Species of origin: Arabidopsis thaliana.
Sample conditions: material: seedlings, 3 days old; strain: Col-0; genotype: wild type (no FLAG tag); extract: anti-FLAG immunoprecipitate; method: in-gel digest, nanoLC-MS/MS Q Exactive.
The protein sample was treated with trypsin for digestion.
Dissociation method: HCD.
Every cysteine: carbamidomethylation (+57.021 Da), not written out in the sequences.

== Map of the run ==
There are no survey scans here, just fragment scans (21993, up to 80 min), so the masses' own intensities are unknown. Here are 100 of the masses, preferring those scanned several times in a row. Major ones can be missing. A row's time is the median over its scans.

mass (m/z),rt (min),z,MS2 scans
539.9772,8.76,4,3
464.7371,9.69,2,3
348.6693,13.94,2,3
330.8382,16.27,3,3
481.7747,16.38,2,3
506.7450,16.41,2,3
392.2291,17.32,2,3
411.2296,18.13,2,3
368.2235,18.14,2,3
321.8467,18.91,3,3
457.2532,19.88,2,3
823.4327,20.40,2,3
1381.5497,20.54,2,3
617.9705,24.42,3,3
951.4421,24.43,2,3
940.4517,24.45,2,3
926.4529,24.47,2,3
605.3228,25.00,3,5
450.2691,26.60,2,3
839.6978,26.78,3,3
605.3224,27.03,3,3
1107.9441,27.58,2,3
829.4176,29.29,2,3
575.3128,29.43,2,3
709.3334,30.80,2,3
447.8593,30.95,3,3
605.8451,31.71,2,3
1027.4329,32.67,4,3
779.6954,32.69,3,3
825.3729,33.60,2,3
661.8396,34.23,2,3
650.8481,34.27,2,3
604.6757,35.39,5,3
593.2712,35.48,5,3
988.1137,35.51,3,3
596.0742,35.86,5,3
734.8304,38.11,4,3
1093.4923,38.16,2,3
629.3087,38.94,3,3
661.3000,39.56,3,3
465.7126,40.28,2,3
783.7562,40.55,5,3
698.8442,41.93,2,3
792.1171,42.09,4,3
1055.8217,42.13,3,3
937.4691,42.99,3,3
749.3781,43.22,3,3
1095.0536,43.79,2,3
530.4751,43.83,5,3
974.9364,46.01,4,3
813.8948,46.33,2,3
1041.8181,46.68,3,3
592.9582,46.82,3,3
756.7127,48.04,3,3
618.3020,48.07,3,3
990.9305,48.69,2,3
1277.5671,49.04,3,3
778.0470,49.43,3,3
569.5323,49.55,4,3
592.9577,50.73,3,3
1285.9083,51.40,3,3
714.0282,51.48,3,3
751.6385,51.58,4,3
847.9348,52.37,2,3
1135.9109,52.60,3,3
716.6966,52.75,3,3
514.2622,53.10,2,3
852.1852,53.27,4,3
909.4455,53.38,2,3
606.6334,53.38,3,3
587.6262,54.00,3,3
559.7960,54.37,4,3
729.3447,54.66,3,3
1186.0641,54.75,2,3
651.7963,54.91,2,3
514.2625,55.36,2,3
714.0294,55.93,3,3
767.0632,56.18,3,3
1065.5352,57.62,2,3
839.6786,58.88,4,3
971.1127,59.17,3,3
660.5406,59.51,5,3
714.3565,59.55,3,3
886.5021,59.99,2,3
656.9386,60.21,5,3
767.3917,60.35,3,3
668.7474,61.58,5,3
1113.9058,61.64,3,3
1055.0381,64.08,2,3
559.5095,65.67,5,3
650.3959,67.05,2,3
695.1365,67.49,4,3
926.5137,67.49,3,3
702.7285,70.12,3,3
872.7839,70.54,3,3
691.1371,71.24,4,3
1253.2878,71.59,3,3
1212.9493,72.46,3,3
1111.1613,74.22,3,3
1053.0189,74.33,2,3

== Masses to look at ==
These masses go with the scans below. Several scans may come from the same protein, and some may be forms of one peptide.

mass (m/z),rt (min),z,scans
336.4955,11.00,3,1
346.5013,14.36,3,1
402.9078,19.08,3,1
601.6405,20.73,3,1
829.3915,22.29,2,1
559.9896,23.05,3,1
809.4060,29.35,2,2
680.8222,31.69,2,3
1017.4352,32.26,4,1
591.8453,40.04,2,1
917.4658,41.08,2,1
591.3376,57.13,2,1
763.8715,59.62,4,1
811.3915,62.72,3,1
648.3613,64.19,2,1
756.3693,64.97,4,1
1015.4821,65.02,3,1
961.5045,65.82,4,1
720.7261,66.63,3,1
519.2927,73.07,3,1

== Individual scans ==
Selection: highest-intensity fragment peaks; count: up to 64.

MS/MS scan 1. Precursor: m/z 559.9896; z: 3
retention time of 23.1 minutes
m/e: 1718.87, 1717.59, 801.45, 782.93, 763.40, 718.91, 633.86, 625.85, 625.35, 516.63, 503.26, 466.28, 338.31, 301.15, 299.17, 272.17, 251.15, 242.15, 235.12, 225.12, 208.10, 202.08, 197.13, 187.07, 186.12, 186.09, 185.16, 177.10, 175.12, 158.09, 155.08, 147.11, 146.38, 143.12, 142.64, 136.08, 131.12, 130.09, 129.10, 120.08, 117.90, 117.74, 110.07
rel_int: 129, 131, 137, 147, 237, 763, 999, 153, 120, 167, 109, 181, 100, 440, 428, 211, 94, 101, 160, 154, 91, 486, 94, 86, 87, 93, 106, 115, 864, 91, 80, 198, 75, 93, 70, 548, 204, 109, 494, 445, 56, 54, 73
Match: IQGIPHLRPAEYKR, 0.99
From: Large ribosomal subunit protein eL34x (RPL34C, Q9LJW6)
Assignments: y1+ = 175.12, y3+ = 466.28, y6+ = 763.40, y10++ = 633.86, y12++ = 718.91, y13++ = 782.93, b2+ = 242.15, b3+ = 299.17, y1-NH3+ = 158.09, y10-NH3++ = 625.35, b2-NH3+ = 225.12, int. QG = 186.09, int. PH = 235.12, int. HL = 251.15, immonium H = 110.07, immonium Y = 136.08, y10-NH3++ 13C = 625.85

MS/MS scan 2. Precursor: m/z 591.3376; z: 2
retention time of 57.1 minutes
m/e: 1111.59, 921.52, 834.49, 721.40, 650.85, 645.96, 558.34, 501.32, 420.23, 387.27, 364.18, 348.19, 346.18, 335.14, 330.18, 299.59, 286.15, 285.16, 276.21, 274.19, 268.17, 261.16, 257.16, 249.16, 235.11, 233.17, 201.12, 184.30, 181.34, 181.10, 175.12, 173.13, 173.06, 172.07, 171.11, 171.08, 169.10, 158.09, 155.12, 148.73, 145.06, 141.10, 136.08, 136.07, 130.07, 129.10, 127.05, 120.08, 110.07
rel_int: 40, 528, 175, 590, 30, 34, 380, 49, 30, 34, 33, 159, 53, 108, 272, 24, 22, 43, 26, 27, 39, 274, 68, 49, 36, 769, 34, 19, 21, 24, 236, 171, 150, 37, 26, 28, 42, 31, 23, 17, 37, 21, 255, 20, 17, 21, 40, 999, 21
Match: LFSLYGNIVR, 0.99
From: Polypyrimidine tract-binding protein homolog 3 (At1g43190, Q6ICX4)
Assignments: y1+ = 175.12, y2+ = 274.19, y3+ = 387.27, y4+ = 501.32, y5+ = 558.34, y6+ = 721.40, y7+ = 834.49, y8+ = 921.52, b2+ = 261.16, b3+ = 348.19, y1-NH3+ = 158.09, y2-NH3+ = 257.16, b3-H2O+ = 330.18, a2+ = 233.17, int. GN = 172.07, int. SL-CO = 173.13, int. SL = 201.12, int. FS = 235.11, int. GNI = 285.16, int. YGN = 335.14, int. SLY-H2O = 346.18, int. SLY = 364.18, immonium F = 120.08, immonium Y = 136.08

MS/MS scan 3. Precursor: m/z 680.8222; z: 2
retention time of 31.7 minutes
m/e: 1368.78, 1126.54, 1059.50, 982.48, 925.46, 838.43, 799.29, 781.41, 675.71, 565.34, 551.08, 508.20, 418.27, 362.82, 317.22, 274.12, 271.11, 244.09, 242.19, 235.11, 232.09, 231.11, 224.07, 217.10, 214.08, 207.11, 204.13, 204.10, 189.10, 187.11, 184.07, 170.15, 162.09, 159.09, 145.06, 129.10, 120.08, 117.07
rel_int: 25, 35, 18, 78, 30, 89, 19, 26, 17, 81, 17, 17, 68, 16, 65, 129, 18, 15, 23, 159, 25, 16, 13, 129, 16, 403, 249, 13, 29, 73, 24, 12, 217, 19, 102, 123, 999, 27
Match: unassigned

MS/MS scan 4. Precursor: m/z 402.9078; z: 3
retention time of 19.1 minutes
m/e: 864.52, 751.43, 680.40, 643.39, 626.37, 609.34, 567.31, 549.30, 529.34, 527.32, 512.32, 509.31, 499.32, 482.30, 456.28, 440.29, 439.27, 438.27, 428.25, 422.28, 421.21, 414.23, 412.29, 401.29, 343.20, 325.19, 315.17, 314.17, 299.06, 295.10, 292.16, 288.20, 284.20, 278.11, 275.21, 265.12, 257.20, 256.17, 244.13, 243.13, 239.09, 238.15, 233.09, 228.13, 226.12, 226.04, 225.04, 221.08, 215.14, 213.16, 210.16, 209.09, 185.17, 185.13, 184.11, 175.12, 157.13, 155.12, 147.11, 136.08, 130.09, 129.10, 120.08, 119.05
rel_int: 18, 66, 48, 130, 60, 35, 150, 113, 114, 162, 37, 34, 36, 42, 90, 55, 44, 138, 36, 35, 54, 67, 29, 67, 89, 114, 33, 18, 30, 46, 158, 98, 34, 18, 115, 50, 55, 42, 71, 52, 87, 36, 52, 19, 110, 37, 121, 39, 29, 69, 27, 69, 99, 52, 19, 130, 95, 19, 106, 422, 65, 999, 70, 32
Match: ITQAILEKYK, 0.98
From: Protein kinase domain-containing protein (C24_LOCUS15620, A0A5S9XKT7)
Assignments: y1+ = 147.11, y3+ = 438.27, y4+ = 567.31, y5+ = 680.40, y7+ = 864.52, b2+ = 215.14, b3+ = 343.20, b4+ = 414.23, b5+ = 527.32, y1-H2O+ = 129.10, y1-NH3+ = 130.09, y2-H2O+ = 292.16, y4-H2O+ = 549.30, b3-H2O+ = 325.19, b5-H2O+ = 509.31, b7-H2O+ = 751.43, a5+ = 499.32, int. EKY = 421.21, immonium Y = 136.08

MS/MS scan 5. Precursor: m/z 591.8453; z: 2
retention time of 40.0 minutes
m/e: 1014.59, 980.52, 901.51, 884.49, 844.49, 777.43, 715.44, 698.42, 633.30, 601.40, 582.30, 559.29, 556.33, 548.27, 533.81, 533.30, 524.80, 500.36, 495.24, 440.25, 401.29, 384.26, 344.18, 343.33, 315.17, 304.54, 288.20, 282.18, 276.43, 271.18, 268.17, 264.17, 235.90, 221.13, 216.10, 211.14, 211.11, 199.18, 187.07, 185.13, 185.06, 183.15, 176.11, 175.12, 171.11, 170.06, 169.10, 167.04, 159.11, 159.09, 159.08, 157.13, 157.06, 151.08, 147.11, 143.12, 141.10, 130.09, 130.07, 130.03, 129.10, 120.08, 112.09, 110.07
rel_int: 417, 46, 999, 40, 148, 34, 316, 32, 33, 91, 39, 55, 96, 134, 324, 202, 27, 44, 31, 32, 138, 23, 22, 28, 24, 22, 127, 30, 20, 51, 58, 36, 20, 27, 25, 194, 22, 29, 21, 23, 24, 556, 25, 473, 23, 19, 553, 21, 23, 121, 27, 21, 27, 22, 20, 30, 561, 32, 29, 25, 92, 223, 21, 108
Match: APLGQ[+0.9840]NTVLLR, 0.95
From: Large ribosomal subunit protein eL18y (RPL18B, P42791) (or a close relative)
Assignments: y1+ = 175.12, y2+ = 288.20, y3+ = 401.29, y4+ = 500.36, y5+ = 601.40, y6+ = 715.44, y7+ = 844.49, y8+ = 901.51, y9+ = 1014.59, y10++ = 556.33, b2+ = 169.10, b3+ = 282.18, y2-NH3+ = 271.18, y3-NH3+ = 384.26, y6-NH3+ = 698.42, y8-NH3+ = 884.49, b2-H2O+ = 151.08, b3-H2O+ = 264.17, a2+ = 141.10, int. LG-CO = 143.12, int. GQ[+0.9840]-CO = 159.08, int. LG = 171.11, int. PL-CO = 183.15, int. GQ[+0.9840] = 187.07, int. PL = 211.14, int. PLG = 268.17, int. NTV = 315.17, immonium R-NH3 = 112.09

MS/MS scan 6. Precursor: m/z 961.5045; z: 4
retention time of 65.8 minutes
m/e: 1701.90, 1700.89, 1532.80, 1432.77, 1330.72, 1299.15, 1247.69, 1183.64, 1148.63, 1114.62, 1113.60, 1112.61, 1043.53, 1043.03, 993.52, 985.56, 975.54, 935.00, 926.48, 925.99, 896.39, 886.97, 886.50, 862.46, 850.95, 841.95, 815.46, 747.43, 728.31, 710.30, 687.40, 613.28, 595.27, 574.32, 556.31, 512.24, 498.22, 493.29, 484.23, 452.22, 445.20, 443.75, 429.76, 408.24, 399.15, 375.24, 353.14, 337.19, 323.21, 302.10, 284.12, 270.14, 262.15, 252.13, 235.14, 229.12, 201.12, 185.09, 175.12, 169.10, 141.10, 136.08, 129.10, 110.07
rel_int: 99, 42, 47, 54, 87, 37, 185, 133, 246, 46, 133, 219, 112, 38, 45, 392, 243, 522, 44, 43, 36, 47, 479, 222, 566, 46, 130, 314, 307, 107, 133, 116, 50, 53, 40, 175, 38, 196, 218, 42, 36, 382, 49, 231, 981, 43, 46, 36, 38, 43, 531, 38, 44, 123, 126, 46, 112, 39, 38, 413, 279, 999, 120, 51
Match: KGSITSIQAVYVPADDLTDPAPATTFAHLDATTVLSR, 0.99
From: ATP synthase subunit beta, chloroplastic (atpB, P19366)
Assignments: y1+ = 175.12, y2+ = 262.15, y3+ = 375.24, y7+ = 747.43, y8+ = 862.46, y9+ = 975.54, y10+ = 1112.61, y11+ = 1183.64, y12+ = 1330.72, y14+ = 1532.80, y16+ = 1700.89, y16++ = 850.95, y18++ = 935.00, y20++ = 1043.03, b6+ = 574.32, b7+ = 687.40, b8+ = 815.46, b8++ = 408.24, b9+ = 886.50, b9++ = 443.75, b10+ = 985.56, b10++ = 493.29, b11+ = 1148.63, b12+ = 1247.69, y16-H2O++ = 841.95, y18-H2O++ = 925.99, y18-NH3++ = 926.48, b2-NH3+ = 169.10, b5-H2O++ = 235.14, b6-H2O+ = 556.31, int. SI = 201.12, int. DL = 229.12, int. PAT-H2O = 252.13, int. PAT = 270.14, int. PAD = 284.12, int. ADD = 302.10, int. PAPA = 337.19, int. PADD = 399.15, int. DDLT = 445.20, int. PADDL = 512.24, int. PADDLT = 613.28, immonium H = 110.07, immonium Y = 136.08

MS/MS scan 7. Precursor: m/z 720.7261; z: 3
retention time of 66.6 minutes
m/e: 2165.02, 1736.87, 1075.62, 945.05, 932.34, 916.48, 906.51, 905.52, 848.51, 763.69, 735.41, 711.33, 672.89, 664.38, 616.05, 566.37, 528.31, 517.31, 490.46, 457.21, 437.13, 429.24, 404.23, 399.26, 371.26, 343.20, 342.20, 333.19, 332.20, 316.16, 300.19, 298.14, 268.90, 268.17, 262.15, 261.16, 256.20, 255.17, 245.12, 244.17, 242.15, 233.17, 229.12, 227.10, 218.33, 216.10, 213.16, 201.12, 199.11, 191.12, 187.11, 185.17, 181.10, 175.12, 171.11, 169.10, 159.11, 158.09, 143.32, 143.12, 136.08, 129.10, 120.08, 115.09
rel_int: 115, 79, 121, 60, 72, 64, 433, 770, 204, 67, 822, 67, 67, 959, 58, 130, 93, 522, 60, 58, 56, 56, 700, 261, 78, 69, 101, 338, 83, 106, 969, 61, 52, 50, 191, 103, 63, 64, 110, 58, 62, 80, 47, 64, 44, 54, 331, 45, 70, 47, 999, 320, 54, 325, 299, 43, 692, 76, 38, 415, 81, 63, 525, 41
Match: SVLVEPTSGNTGIGLAFIAASR, 0.99
From: Cysteine synthase, mitochondrial (OASC, Q43725)
Assignments: y1+ = 175.12, y2+ = 262.15, y3+ = 333.19, y4+ = 404.23, y5+ = 517.31, y6+ = 664.38, y7+ = 735.41, y8+ = 848.51, y9+ = 905.52, y11+ = 1075.62, b2+ = 187.11, b3+ = 300.19, b4+ = 399.26, b5+ = 528.31, y1-NH3+ = 158.09, y2-NH3+ = 245.12, y3-NH3+ = 316.16, b2-H2O+ = 169.10, a2+ = 159.11, a4+ = 371.26, int. GI-CO = 143.12, int. GI = 171.11, int. PT-H2O = 181.10, int. VL-CO = 185.17, int. PT = 199.11, int. VE-CO = 201.12, int. VL = 213.16, int. NT = 216.10, int. EP = 227.10, int. VE = 229.12, int. FI-CO = 233.17, int. GLA = 242.15, int. FI = 261.16, int. LAF = 332.20, int. LVE = 342.20, immonium F = 120.08

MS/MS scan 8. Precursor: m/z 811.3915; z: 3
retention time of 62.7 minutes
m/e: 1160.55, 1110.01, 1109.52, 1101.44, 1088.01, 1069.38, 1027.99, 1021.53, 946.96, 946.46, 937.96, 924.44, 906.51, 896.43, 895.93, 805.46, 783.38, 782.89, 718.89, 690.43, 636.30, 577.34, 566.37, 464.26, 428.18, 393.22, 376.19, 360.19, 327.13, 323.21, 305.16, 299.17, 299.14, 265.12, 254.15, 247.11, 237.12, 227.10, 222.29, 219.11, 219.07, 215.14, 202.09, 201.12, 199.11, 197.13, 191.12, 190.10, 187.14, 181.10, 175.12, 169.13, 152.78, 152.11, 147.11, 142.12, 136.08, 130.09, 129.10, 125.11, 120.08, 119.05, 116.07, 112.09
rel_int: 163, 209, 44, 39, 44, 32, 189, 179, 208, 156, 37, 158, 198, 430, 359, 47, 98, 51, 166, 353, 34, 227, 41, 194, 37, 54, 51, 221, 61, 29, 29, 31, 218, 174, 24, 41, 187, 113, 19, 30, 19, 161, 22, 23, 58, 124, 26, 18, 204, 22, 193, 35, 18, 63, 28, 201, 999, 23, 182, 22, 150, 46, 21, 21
Match: LTYYTPEYETKDTDILAAFR and a sodium ion in place of a proton (+21.982 Da), position not fixed by the fragments, 0.90
From: Ribulose bisphosphate carboxylase large chain (rbcL, O03042)
Assignments: y1+ = 175.12, y3+ = 393.22, y4+ = 464.26, y5+ = 577.34, y6+ = 690.43, y7+ = 805.46, y8+ = 906.51, y9+ = 1021.53, y13++ = 782.89, y15++ = 895.93, y16++ = 946.46, y17++ = 1027.99, y18++ = 1109.52, b2+ = 215.14, y2-NH3+ = 305.16, y3-NH3+ = 376.19, y16-NH3++ = 937.96, b2-H2O+ = 197.13, b3-H2O+ = 360.19, a2+ = 187.14, int. TP-H2O = 181.10, int. AF-CO = 191.12, int. TP = 199.11, int. AF = 219.11, int. PE = 227.10, int. TY-CO = 237.12, int. TY-H2O = 247.11, int. TY = 265.12, int. YY-CO = 299.14, int. YY = 327.13, int. TYY = 428.18, immonium R-NH3 = 112.09, immonium F = 120.08, immonium Y = 136.08, y15++ 13C = 896.43, y16++ 13C = 946.96

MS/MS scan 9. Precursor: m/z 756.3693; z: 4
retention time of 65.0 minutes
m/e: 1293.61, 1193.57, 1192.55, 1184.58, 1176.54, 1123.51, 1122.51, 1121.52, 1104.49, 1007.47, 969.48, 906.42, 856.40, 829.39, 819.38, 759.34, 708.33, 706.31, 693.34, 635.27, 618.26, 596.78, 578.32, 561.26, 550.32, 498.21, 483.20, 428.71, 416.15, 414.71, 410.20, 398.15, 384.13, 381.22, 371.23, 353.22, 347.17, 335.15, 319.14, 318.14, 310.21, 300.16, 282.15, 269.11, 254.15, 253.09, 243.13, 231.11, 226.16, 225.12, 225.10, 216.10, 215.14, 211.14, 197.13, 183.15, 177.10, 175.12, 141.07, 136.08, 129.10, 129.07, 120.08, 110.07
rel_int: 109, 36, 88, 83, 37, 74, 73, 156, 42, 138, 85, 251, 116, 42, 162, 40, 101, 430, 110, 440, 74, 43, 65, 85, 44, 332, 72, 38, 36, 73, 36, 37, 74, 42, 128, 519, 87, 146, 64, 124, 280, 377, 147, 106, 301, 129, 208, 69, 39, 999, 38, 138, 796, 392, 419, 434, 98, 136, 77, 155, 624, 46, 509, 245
Match: ELGVPIVMHDYLTGGFTANTSLAHYCR, 0.99
From: a variant or close relative of Ribulose bisphosphate carboxylase large chain (rbcL, O03042)
Assignments: y1+ = 175.12, y2+ = 335.15, y3+ = 498.21, y4+ = 635.27, y4++ = 318.14, y5+ = 706.31, y6+ = 819.38, y6++ = 410.20, y7+ = 906.42, y8+ = 1007.47, y9+ = 1121.52, y9++ = 561.26, y10+ = 1192.55, y10++ = 596.78, y11+ = 1293.61, b2+ = 243.13, b3+ = 300.16, y4-NH3+ = 618.26, y9-NH3+ = 1104.49, b2-H2O+ = 225.12, b3-H2O+ = 282.15, b4-H2O+ = 381.22, a2+ = 215.14, int. PI-CO = 183.15, int. VP = 197.13, int. PI = 211.14, int. NT = 216.10, int. VM = 231.11, int. HD = 253.09, int. GVP = 254.15, int. MH = 269.11, int. VPI = 310.21, int. MHD = 384.13, int. HDY = 416.15, int. VMHD = 483.20, int. PIVMHD = 693.34, immonium H = 110.07, immonium F = 120.08, immonium Y = 136.08

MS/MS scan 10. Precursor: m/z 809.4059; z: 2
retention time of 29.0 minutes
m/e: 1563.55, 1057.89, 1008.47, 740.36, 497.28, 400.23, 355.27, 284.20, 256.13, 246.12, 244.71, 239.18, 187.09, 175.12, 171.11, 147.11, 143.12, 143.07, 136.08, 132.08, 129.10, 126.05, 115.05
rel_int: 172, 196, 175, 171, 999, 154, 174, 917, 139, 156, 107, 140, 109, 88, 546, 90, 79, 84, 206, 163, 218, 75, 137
Match: VALVYGQM[+15.9949]NEPPGAR, 0.90
From: ATP synthase subunit beta, chloroplastic (atpB, P19366)
Assignments: y1+ = 175.12, y4+ = 400.23, y5+ = 497.28, y7+ = 740.36, b2+ = 171.11, b3+ = 284.20, a2+ = 143.12, immonium Y = 136.08

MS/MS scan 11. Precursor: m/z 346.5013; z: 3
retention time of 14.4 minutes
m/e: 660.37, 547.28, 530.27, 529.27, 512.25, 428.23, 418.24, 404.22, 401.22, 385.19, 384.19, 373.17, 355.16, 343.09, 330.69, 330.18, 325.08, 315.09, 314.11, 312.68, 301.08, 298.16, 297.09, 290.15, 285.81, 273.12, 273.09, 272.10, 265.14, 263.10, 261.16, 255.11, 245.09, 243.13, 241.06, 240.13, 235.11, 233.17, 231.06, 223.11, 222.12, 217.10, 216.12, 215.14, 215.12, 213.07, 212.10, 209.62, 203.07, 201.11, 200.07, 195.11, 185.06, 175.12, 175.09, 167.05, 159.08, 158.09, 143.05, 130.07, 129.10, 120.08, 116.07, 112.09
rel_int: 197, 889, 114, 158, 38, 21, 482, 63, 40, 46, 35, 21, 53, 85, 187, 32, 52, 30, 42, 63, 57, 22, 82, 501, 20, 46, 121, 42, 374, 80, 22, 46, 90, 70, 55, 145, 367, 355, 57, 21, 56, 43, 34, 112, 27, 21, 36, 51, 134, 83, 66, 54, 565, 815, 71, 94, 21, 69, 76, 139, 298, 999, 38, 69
Match: DDFIEKDR, 0.99
From: a variant or close relative of Ribulose bisphosphate carboxylase large chain (rbcL, O03042)
Assignments: y1+ = 175.12, y2+ = 290.15, y3+ = 418.24, y3++ = 209.62, y4+ = 547.28, y5+ = 660.37, y5++ = 330.69, y6++ = 404.22, b2+ = 231.06, y1-NH3+ = 158.09, y2-NH3+ = 273.12, y3-NH3+ = 401.22, y3-NH3++ = 201.11, y4-H2O+ = 529.27, y4-H2O++ = 265.14, a2+ = 203.07, int. IE-CO = 215.14, int. FI-CO = 233.17, int. DF-CO = 235.11, int. IE = 243.13, int. FI = 261.16, int. DF = 263.10, int. EKD-H2O = 355.16, int. EKD = 373.17, immonium R-NH3 = 112.09, immonium F = 120.08

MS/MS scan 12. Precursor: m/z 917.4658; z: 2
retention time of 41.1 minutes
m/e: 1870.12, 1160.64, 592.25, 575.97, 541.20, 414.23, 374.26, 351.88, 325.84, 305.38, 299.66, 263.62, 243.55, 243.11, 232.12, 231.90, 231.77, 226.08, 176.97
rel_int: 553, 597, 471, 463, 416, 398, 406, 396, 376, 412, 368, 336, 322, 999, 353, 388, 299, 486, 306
Match: NQVAM[+15.9949]NPINTVFDAKR, 0.60
From: Heat shock 70 kDa protein 3 (HSP70-3, O65719), if the peptide is right
Assignments: y3+ = 374.26, y10+ = 1160.64, b2+ = 243.11, b2-NH3+ = 226.08

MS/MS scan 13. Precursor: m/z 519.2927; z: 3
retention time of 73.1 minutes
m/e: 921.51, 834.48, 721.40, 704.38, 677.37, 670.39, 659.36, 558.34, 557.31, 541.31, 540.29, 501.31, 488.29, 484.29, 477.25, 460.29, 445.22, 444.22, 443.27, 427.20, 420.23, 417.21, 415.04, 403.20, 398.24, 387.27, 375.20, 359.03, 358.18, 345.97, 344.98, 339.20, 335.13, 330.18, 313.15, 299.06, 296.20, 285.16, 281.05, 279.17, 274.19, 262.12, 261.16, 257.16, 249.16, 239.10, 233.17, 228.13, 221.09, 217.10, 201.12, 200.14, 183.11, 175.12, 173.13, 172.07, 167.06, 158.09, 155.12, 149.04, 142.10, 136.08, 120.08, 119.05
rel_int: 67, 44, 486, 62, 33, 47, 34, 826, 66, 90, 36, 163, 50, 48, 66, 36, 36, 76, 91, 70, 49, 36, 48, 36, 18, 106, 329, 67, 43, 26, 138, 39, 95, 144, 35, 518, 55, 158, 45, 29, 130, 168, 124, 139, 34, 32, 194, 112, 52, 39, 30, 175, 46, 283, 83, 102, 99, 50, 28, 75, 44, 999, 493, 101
Against scan 2, this peptide measures about 374.20 Da heavier. Recurring here: scan 2's y1+, y2+, y3+, y4+, y5+, y6+, y7+ and y8+.
Match: LFNLFSLYGNIVR, 0.99
From: Polypyrimidine tract-binding protein homolog 3 (At1g43190, Q6ICX4)
Assignments: y1+ = 175.12, y2+ = 274.19, y3+ = 387.27, y4+ = 501.31, y5+ = 558.34, y6+ = 721.40, y7+ = 834.48, y8+ = 921.51, b2+ = 261.16, b3+ = 375.20, b4+ = 488.29, y1-NH3+ = 158.09, y2-NH3+ = 257.16, y4-NH3+ = 484.29, y5-NH3+ = 541.31, b3-NH3+ = 358.18, b6-H2O+ = 704.38, a2+ = 233.17, a4+ = 460.29, int. GN = 172.07, int. SL-CO = 173.13, int. SL-H2O = 183.11, int. NL-CO = 200.14, int. SL = 201.12, int. YG = 221.09, int. NL = 228.13, int. FN = 262.12, int. GNI = 285.16, int. YGN = 335.13, immonium F = 120.08, immonium Y = 136.08

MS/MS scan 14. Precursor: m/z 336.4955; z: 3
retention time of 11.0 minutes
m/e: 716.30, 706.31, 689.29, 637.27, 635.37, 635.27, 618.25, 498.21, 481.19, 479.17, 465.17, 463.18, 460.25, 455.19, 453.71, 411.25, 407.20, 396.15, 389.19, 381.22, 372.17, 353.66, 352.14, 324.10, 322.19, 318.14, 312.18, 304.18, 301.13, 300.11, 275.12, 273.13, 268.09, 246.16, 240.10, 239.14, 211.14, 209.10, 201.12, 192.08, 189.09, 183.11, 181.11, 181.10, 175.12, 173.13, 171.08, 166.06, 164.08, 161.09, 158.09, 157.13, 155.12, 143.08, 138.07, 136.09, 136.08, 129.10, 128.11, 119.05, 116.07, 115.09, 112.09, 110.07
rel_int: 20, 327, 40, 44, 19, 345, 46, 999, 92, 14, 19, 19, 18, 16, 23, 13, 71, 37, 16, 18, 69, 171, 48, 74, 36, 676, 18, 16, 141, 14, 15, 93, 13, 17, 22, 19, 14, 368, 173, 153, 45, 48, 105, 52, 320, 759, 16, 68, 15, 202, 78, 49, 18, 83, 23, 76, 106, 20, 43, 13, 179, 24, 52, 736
Relative to scan 9, the neutral mass is about 2014.98 Da lighter. Shared peaks include scan 9's y1+, y3+, y4+, y4++ and y5+.
Match: TSLAHYCR, 0.99
From: a variant or close relative of Ribulose bisphosphate carboxylase large chain (rbcL, O03042)
Assignments: y1+ = 175.12, y3+ = 498.21, y4+ = 635.27, y4++ = 318.14, y5+ = 706.31, y5++ = 353.66, y7++ = 453.71, b2+ = 189.09, y1-NH3+ = 158.09, y3-NH3+ = 481.19, y4-NH3+ = 618.25, y5-NH3+ = 689.29, b2-H2O+ = 171.08, a2+ = 161.09, int. SL-CO = 173.13, int. AH-CO = 181.11, int. SL-H2O = 183.11, int. SL = 201.12, int. AH = 209.10, int. HY-CO = 273.13, int. HY = 301.13, int. LAH = 322.19, int. YC = 324.10, int. AHY = 372.17, immonium H = 110.07, immonium R-NH3 = 112.09, immonium Y = 136.08

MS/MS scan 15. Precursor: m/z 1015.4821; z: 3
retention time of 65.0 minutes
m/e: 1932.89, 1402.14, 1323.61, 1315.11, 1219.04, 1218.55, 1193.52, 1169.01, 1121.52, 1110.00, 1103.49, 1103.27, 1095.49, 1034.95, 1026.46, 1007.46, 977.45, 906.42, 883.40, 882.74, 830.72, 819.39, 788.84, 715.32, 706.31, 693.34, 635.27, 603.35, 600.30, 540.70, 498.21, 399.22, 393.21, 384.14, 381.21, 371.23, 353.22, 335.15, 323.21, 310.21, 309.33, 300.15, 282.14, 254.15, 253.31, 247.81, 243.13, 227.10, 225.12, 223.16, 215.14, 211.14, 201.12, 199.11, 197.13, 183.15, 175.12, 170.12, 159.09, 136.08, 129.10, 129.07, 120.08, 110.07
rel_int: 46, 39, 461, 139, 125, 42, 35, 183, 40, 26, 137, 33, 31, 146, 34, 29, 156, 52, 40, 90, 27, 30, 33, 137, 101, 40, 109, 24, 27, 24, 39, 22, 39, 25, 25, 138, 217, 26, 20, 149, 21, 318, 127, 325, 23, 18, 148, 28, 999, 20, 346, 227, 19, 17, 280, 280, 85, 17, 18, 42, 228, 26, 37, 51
Match: no reliable match

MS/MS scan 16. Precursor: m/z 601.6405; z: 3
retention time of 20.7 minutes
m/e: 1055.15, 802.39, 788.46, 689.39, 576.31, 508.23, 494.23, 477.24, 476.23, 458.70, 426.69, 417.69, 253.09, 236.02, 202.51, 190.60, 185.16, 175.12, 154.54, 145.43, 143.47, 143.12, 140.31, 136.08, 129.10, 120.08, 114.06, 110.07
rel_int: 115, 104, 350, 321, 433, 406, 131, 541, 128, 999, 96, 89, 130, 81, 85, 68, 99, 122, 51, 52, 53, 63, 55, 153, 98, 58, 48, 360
Match: M[+15.9949]DKSSVHDVVLVGGSTR, 0.90
From: Heat shock 70 kDa protein 4 (HSP70-4, Q9LHA8)
Assignments: y1+ = 175.12, y5+ = 477.24, y6+ = 576.31, y7+ = 689.39, y8+ = 788.46, b8++ = 458.70, b9++ = 508.23, int. HD = 253.09, immonium H = 110.07

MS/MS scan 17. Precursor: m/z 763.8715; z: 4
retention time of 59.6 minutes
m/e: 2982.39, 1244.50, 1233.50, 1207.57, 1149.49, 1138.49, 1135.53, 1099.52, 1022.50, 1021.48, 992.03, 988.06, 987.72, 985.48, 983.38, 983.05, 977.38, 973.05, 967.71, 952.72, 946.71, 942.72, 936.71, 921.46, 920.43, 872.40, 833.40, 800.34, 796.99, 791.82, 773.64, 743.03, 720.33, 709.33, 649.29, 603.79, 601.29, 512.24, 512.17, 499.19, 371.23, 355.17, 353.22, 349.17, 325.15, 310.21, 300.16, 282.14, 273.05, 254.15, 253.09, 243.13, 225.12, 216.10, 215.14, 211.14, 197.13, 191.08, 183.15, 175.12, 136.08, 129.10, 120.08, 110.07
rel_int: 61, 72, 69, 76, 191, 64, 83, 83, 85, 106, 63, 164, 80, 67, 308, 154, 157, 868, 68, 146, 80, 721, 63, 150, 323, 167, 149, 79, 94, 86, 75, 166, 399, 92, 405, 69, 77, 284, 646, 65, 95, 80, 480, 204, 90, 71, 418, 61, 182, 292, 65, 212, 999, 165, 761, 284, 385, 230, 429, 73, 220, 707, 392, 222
Match: ELGVPIVM[+15.9949]HDYLTGGFTANTTLAHYCR, 0.90
From: a variant or close relative of Ribulose bisphosphate carboxylase large chain (rbcL, O03042)
Assignments: y1+ = 175.12, y7+ = 920.43, y8+ = 1021.48, y9+ = 1135.53, y10++ = 603.79, y19++ = 1099.52, b2+ = 243.13, b3+ = 300.16, b2-H2O+ = 225.12, b3-H2O+ = 282.14, a2+ = 215.14, int. TGG = 216.10, int. GVP = 254.15, int. VPI = 310.21, int. PIVM[+15.9949]HD = 709.33, immonium H = 110.07, immonium F = 120.08, immonium Y = 136.08

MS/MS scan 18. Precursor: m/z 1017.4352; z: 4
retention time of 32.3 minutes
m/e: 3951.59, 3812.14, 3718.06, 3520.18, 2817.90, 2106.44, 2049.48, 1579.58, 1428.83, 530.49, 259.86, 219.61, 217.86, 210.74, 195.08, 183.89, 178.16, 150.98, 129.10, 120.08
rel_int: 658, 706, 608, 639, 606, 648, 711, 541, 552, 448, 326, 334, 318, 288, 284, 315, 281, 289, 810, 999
Match: no confident match

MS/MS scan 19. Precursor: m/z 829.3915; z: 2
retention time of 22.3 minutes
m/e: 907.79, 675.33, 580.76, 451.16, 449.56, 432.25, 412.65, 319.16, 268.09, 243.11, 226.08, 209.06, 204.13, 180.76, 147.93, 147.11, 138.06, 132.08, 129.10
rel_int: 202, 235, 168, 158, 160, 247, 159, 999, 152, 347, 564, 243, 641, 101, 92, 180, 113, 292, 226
Match: KDDGN[+0.9840]GSFGLFSLDGK, 0.75
From: Alpha-amylase 3, chloroplastic (AMY3, Q94A41), if the peptide is right
Assignments: y1+ = 147.11, y2+ = 204.13, y3+ = 319.16, y4+ = 432.25, y1-H2O+ = 129.10

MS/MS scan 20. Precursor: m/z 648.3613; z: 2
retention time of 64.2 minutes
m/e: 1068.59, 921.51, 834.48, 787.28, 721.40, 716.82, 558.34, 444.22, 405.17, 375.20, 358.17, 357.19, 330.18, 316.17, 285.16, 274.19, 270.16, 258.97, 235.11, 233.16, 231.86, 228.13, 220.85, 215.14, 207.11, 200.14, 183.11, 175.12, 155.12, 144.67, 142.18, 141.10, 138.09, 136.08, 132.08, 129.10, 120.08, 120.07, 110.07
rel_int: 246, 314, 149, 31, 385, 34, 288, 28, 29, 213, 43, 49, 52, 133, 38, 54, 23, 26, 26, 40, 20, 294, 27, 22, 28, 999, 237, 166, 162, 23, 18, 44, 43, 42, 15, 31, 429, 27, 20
Compared with scan 2, this peptide measures about 114.05 Da heavier. The peaks in common include that scan's y1+, y2+, y5+, y6+, y7+ and y8+. Shifted by that mass: scan 2's b2+ to 375.20 (b3+ here).
Match: NLFSLYGNIVR, 0.99
From: Polypyrimidine tract-binding protein homolog 3 (At1g43190, Q6ICX4)
Assignments: y1+ = 175.12, y2+ = 274.19, y5+ = 558.34, y6+ = 721.40, y7+ = 834.48, y8+ = 921.51, y9+ = 1068.59, b2+ = 228.13, b3+ = 375.20, b3-H2O+ = 357.19, b3-NH3+ = 358.17, b4-H2O+ = 444.22, a2+ = 200.14, int. FS-CO = 207.11, int. FS = 235.11, int. GNI = 285.16, immonium F = 120.08, immonium Y = 136.08

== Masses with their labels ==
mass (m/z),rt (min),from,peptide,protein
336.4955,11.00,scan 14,TSLAHYCR,a variant or close relative of rbcL
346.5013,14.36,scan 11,DDFIEKDR,a variant or close relative of rbcL
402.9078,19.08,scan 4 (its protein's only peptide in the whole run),ITQAILEKYK,Protein kinase domain-containing protein (A0A5S9XKT7) (rests on one peptide)
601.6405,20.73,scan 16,M[+15.9949]DKSSVHDVVLVGGSTR,HSP70-4
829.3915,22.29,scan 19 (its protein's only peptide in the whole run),KDDGN[+0.9840]GSFGLFSLDGK (uncertain),"AMY3, if the peptide is right (rests on one peptide)"
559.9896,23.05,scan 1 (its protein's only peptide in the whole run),IQGIPHLRPAEYKR,RPL34C (rests on one peptide)
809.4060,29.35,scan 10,VALVYGQM[+15.9949]NEPPGAR,atpB
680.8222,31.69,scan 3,unknown,-
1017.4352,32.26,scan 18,unknown,-
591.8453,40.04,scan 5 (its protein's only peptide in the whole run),APLGQ[+0.9840]NTVLLR,RPL18B (or a close relative) (rests on one peptide)
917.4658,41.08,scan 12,NQVAM[+15.9949]NPINTVFDAKR (uncertain),"HSP70-3, if the peptide is right"
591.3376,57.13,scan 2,LFSLYGNIVR,At1g43190
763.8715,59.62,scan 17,ELGVPIVM[+15.9949]HDYLTGGFTANTTLAHYCR,a variant or close relative of rbcL
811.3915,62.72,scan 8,"LTYYTPEYETKDTDILAAFR, carrying a sodium ion in place of a proton (+21.982 Da) at an undetermined site",rbcL
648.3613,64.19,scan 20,NLFSLYGNIVR,At1g43190
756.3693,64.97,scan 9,ELGVPIVMHDYLTGGFTANTSLAHYCR,a variant or close relative of rbcL
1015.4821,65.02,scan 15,unknown,-
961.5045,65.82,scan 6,KGSITSIQAVYVPADDLTDPAPATTFAHLDATTVLSR,atpB
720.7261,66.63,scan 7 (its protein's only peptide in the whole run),SVLVEPTSGNTGIGLAFIAASR,OASC (rests on one peptide)
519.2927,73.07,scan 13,LFNLFSLYGNIVR,At1g43190

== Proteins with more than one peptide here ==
- Scans 2, 13 and 20: 3 peptides of Polypyrimidine tract-binding protein homolog 3 (At1g43190, Q6ICX4). These scans cover residues 262-274 of its 432 residues.
- Scans 6 and 10: 2 peptides of ATP synthase subunit beta, chloroplastic (atpB, P19366). These scans cover residues 232-246 and 318-354 of its 498 residues.
- Scans 8, 9, 11, 14 and 17: 5 peptides of Ribulose bisphosphate carboxylase large chain (rbcL, O03042) or of its close relatives.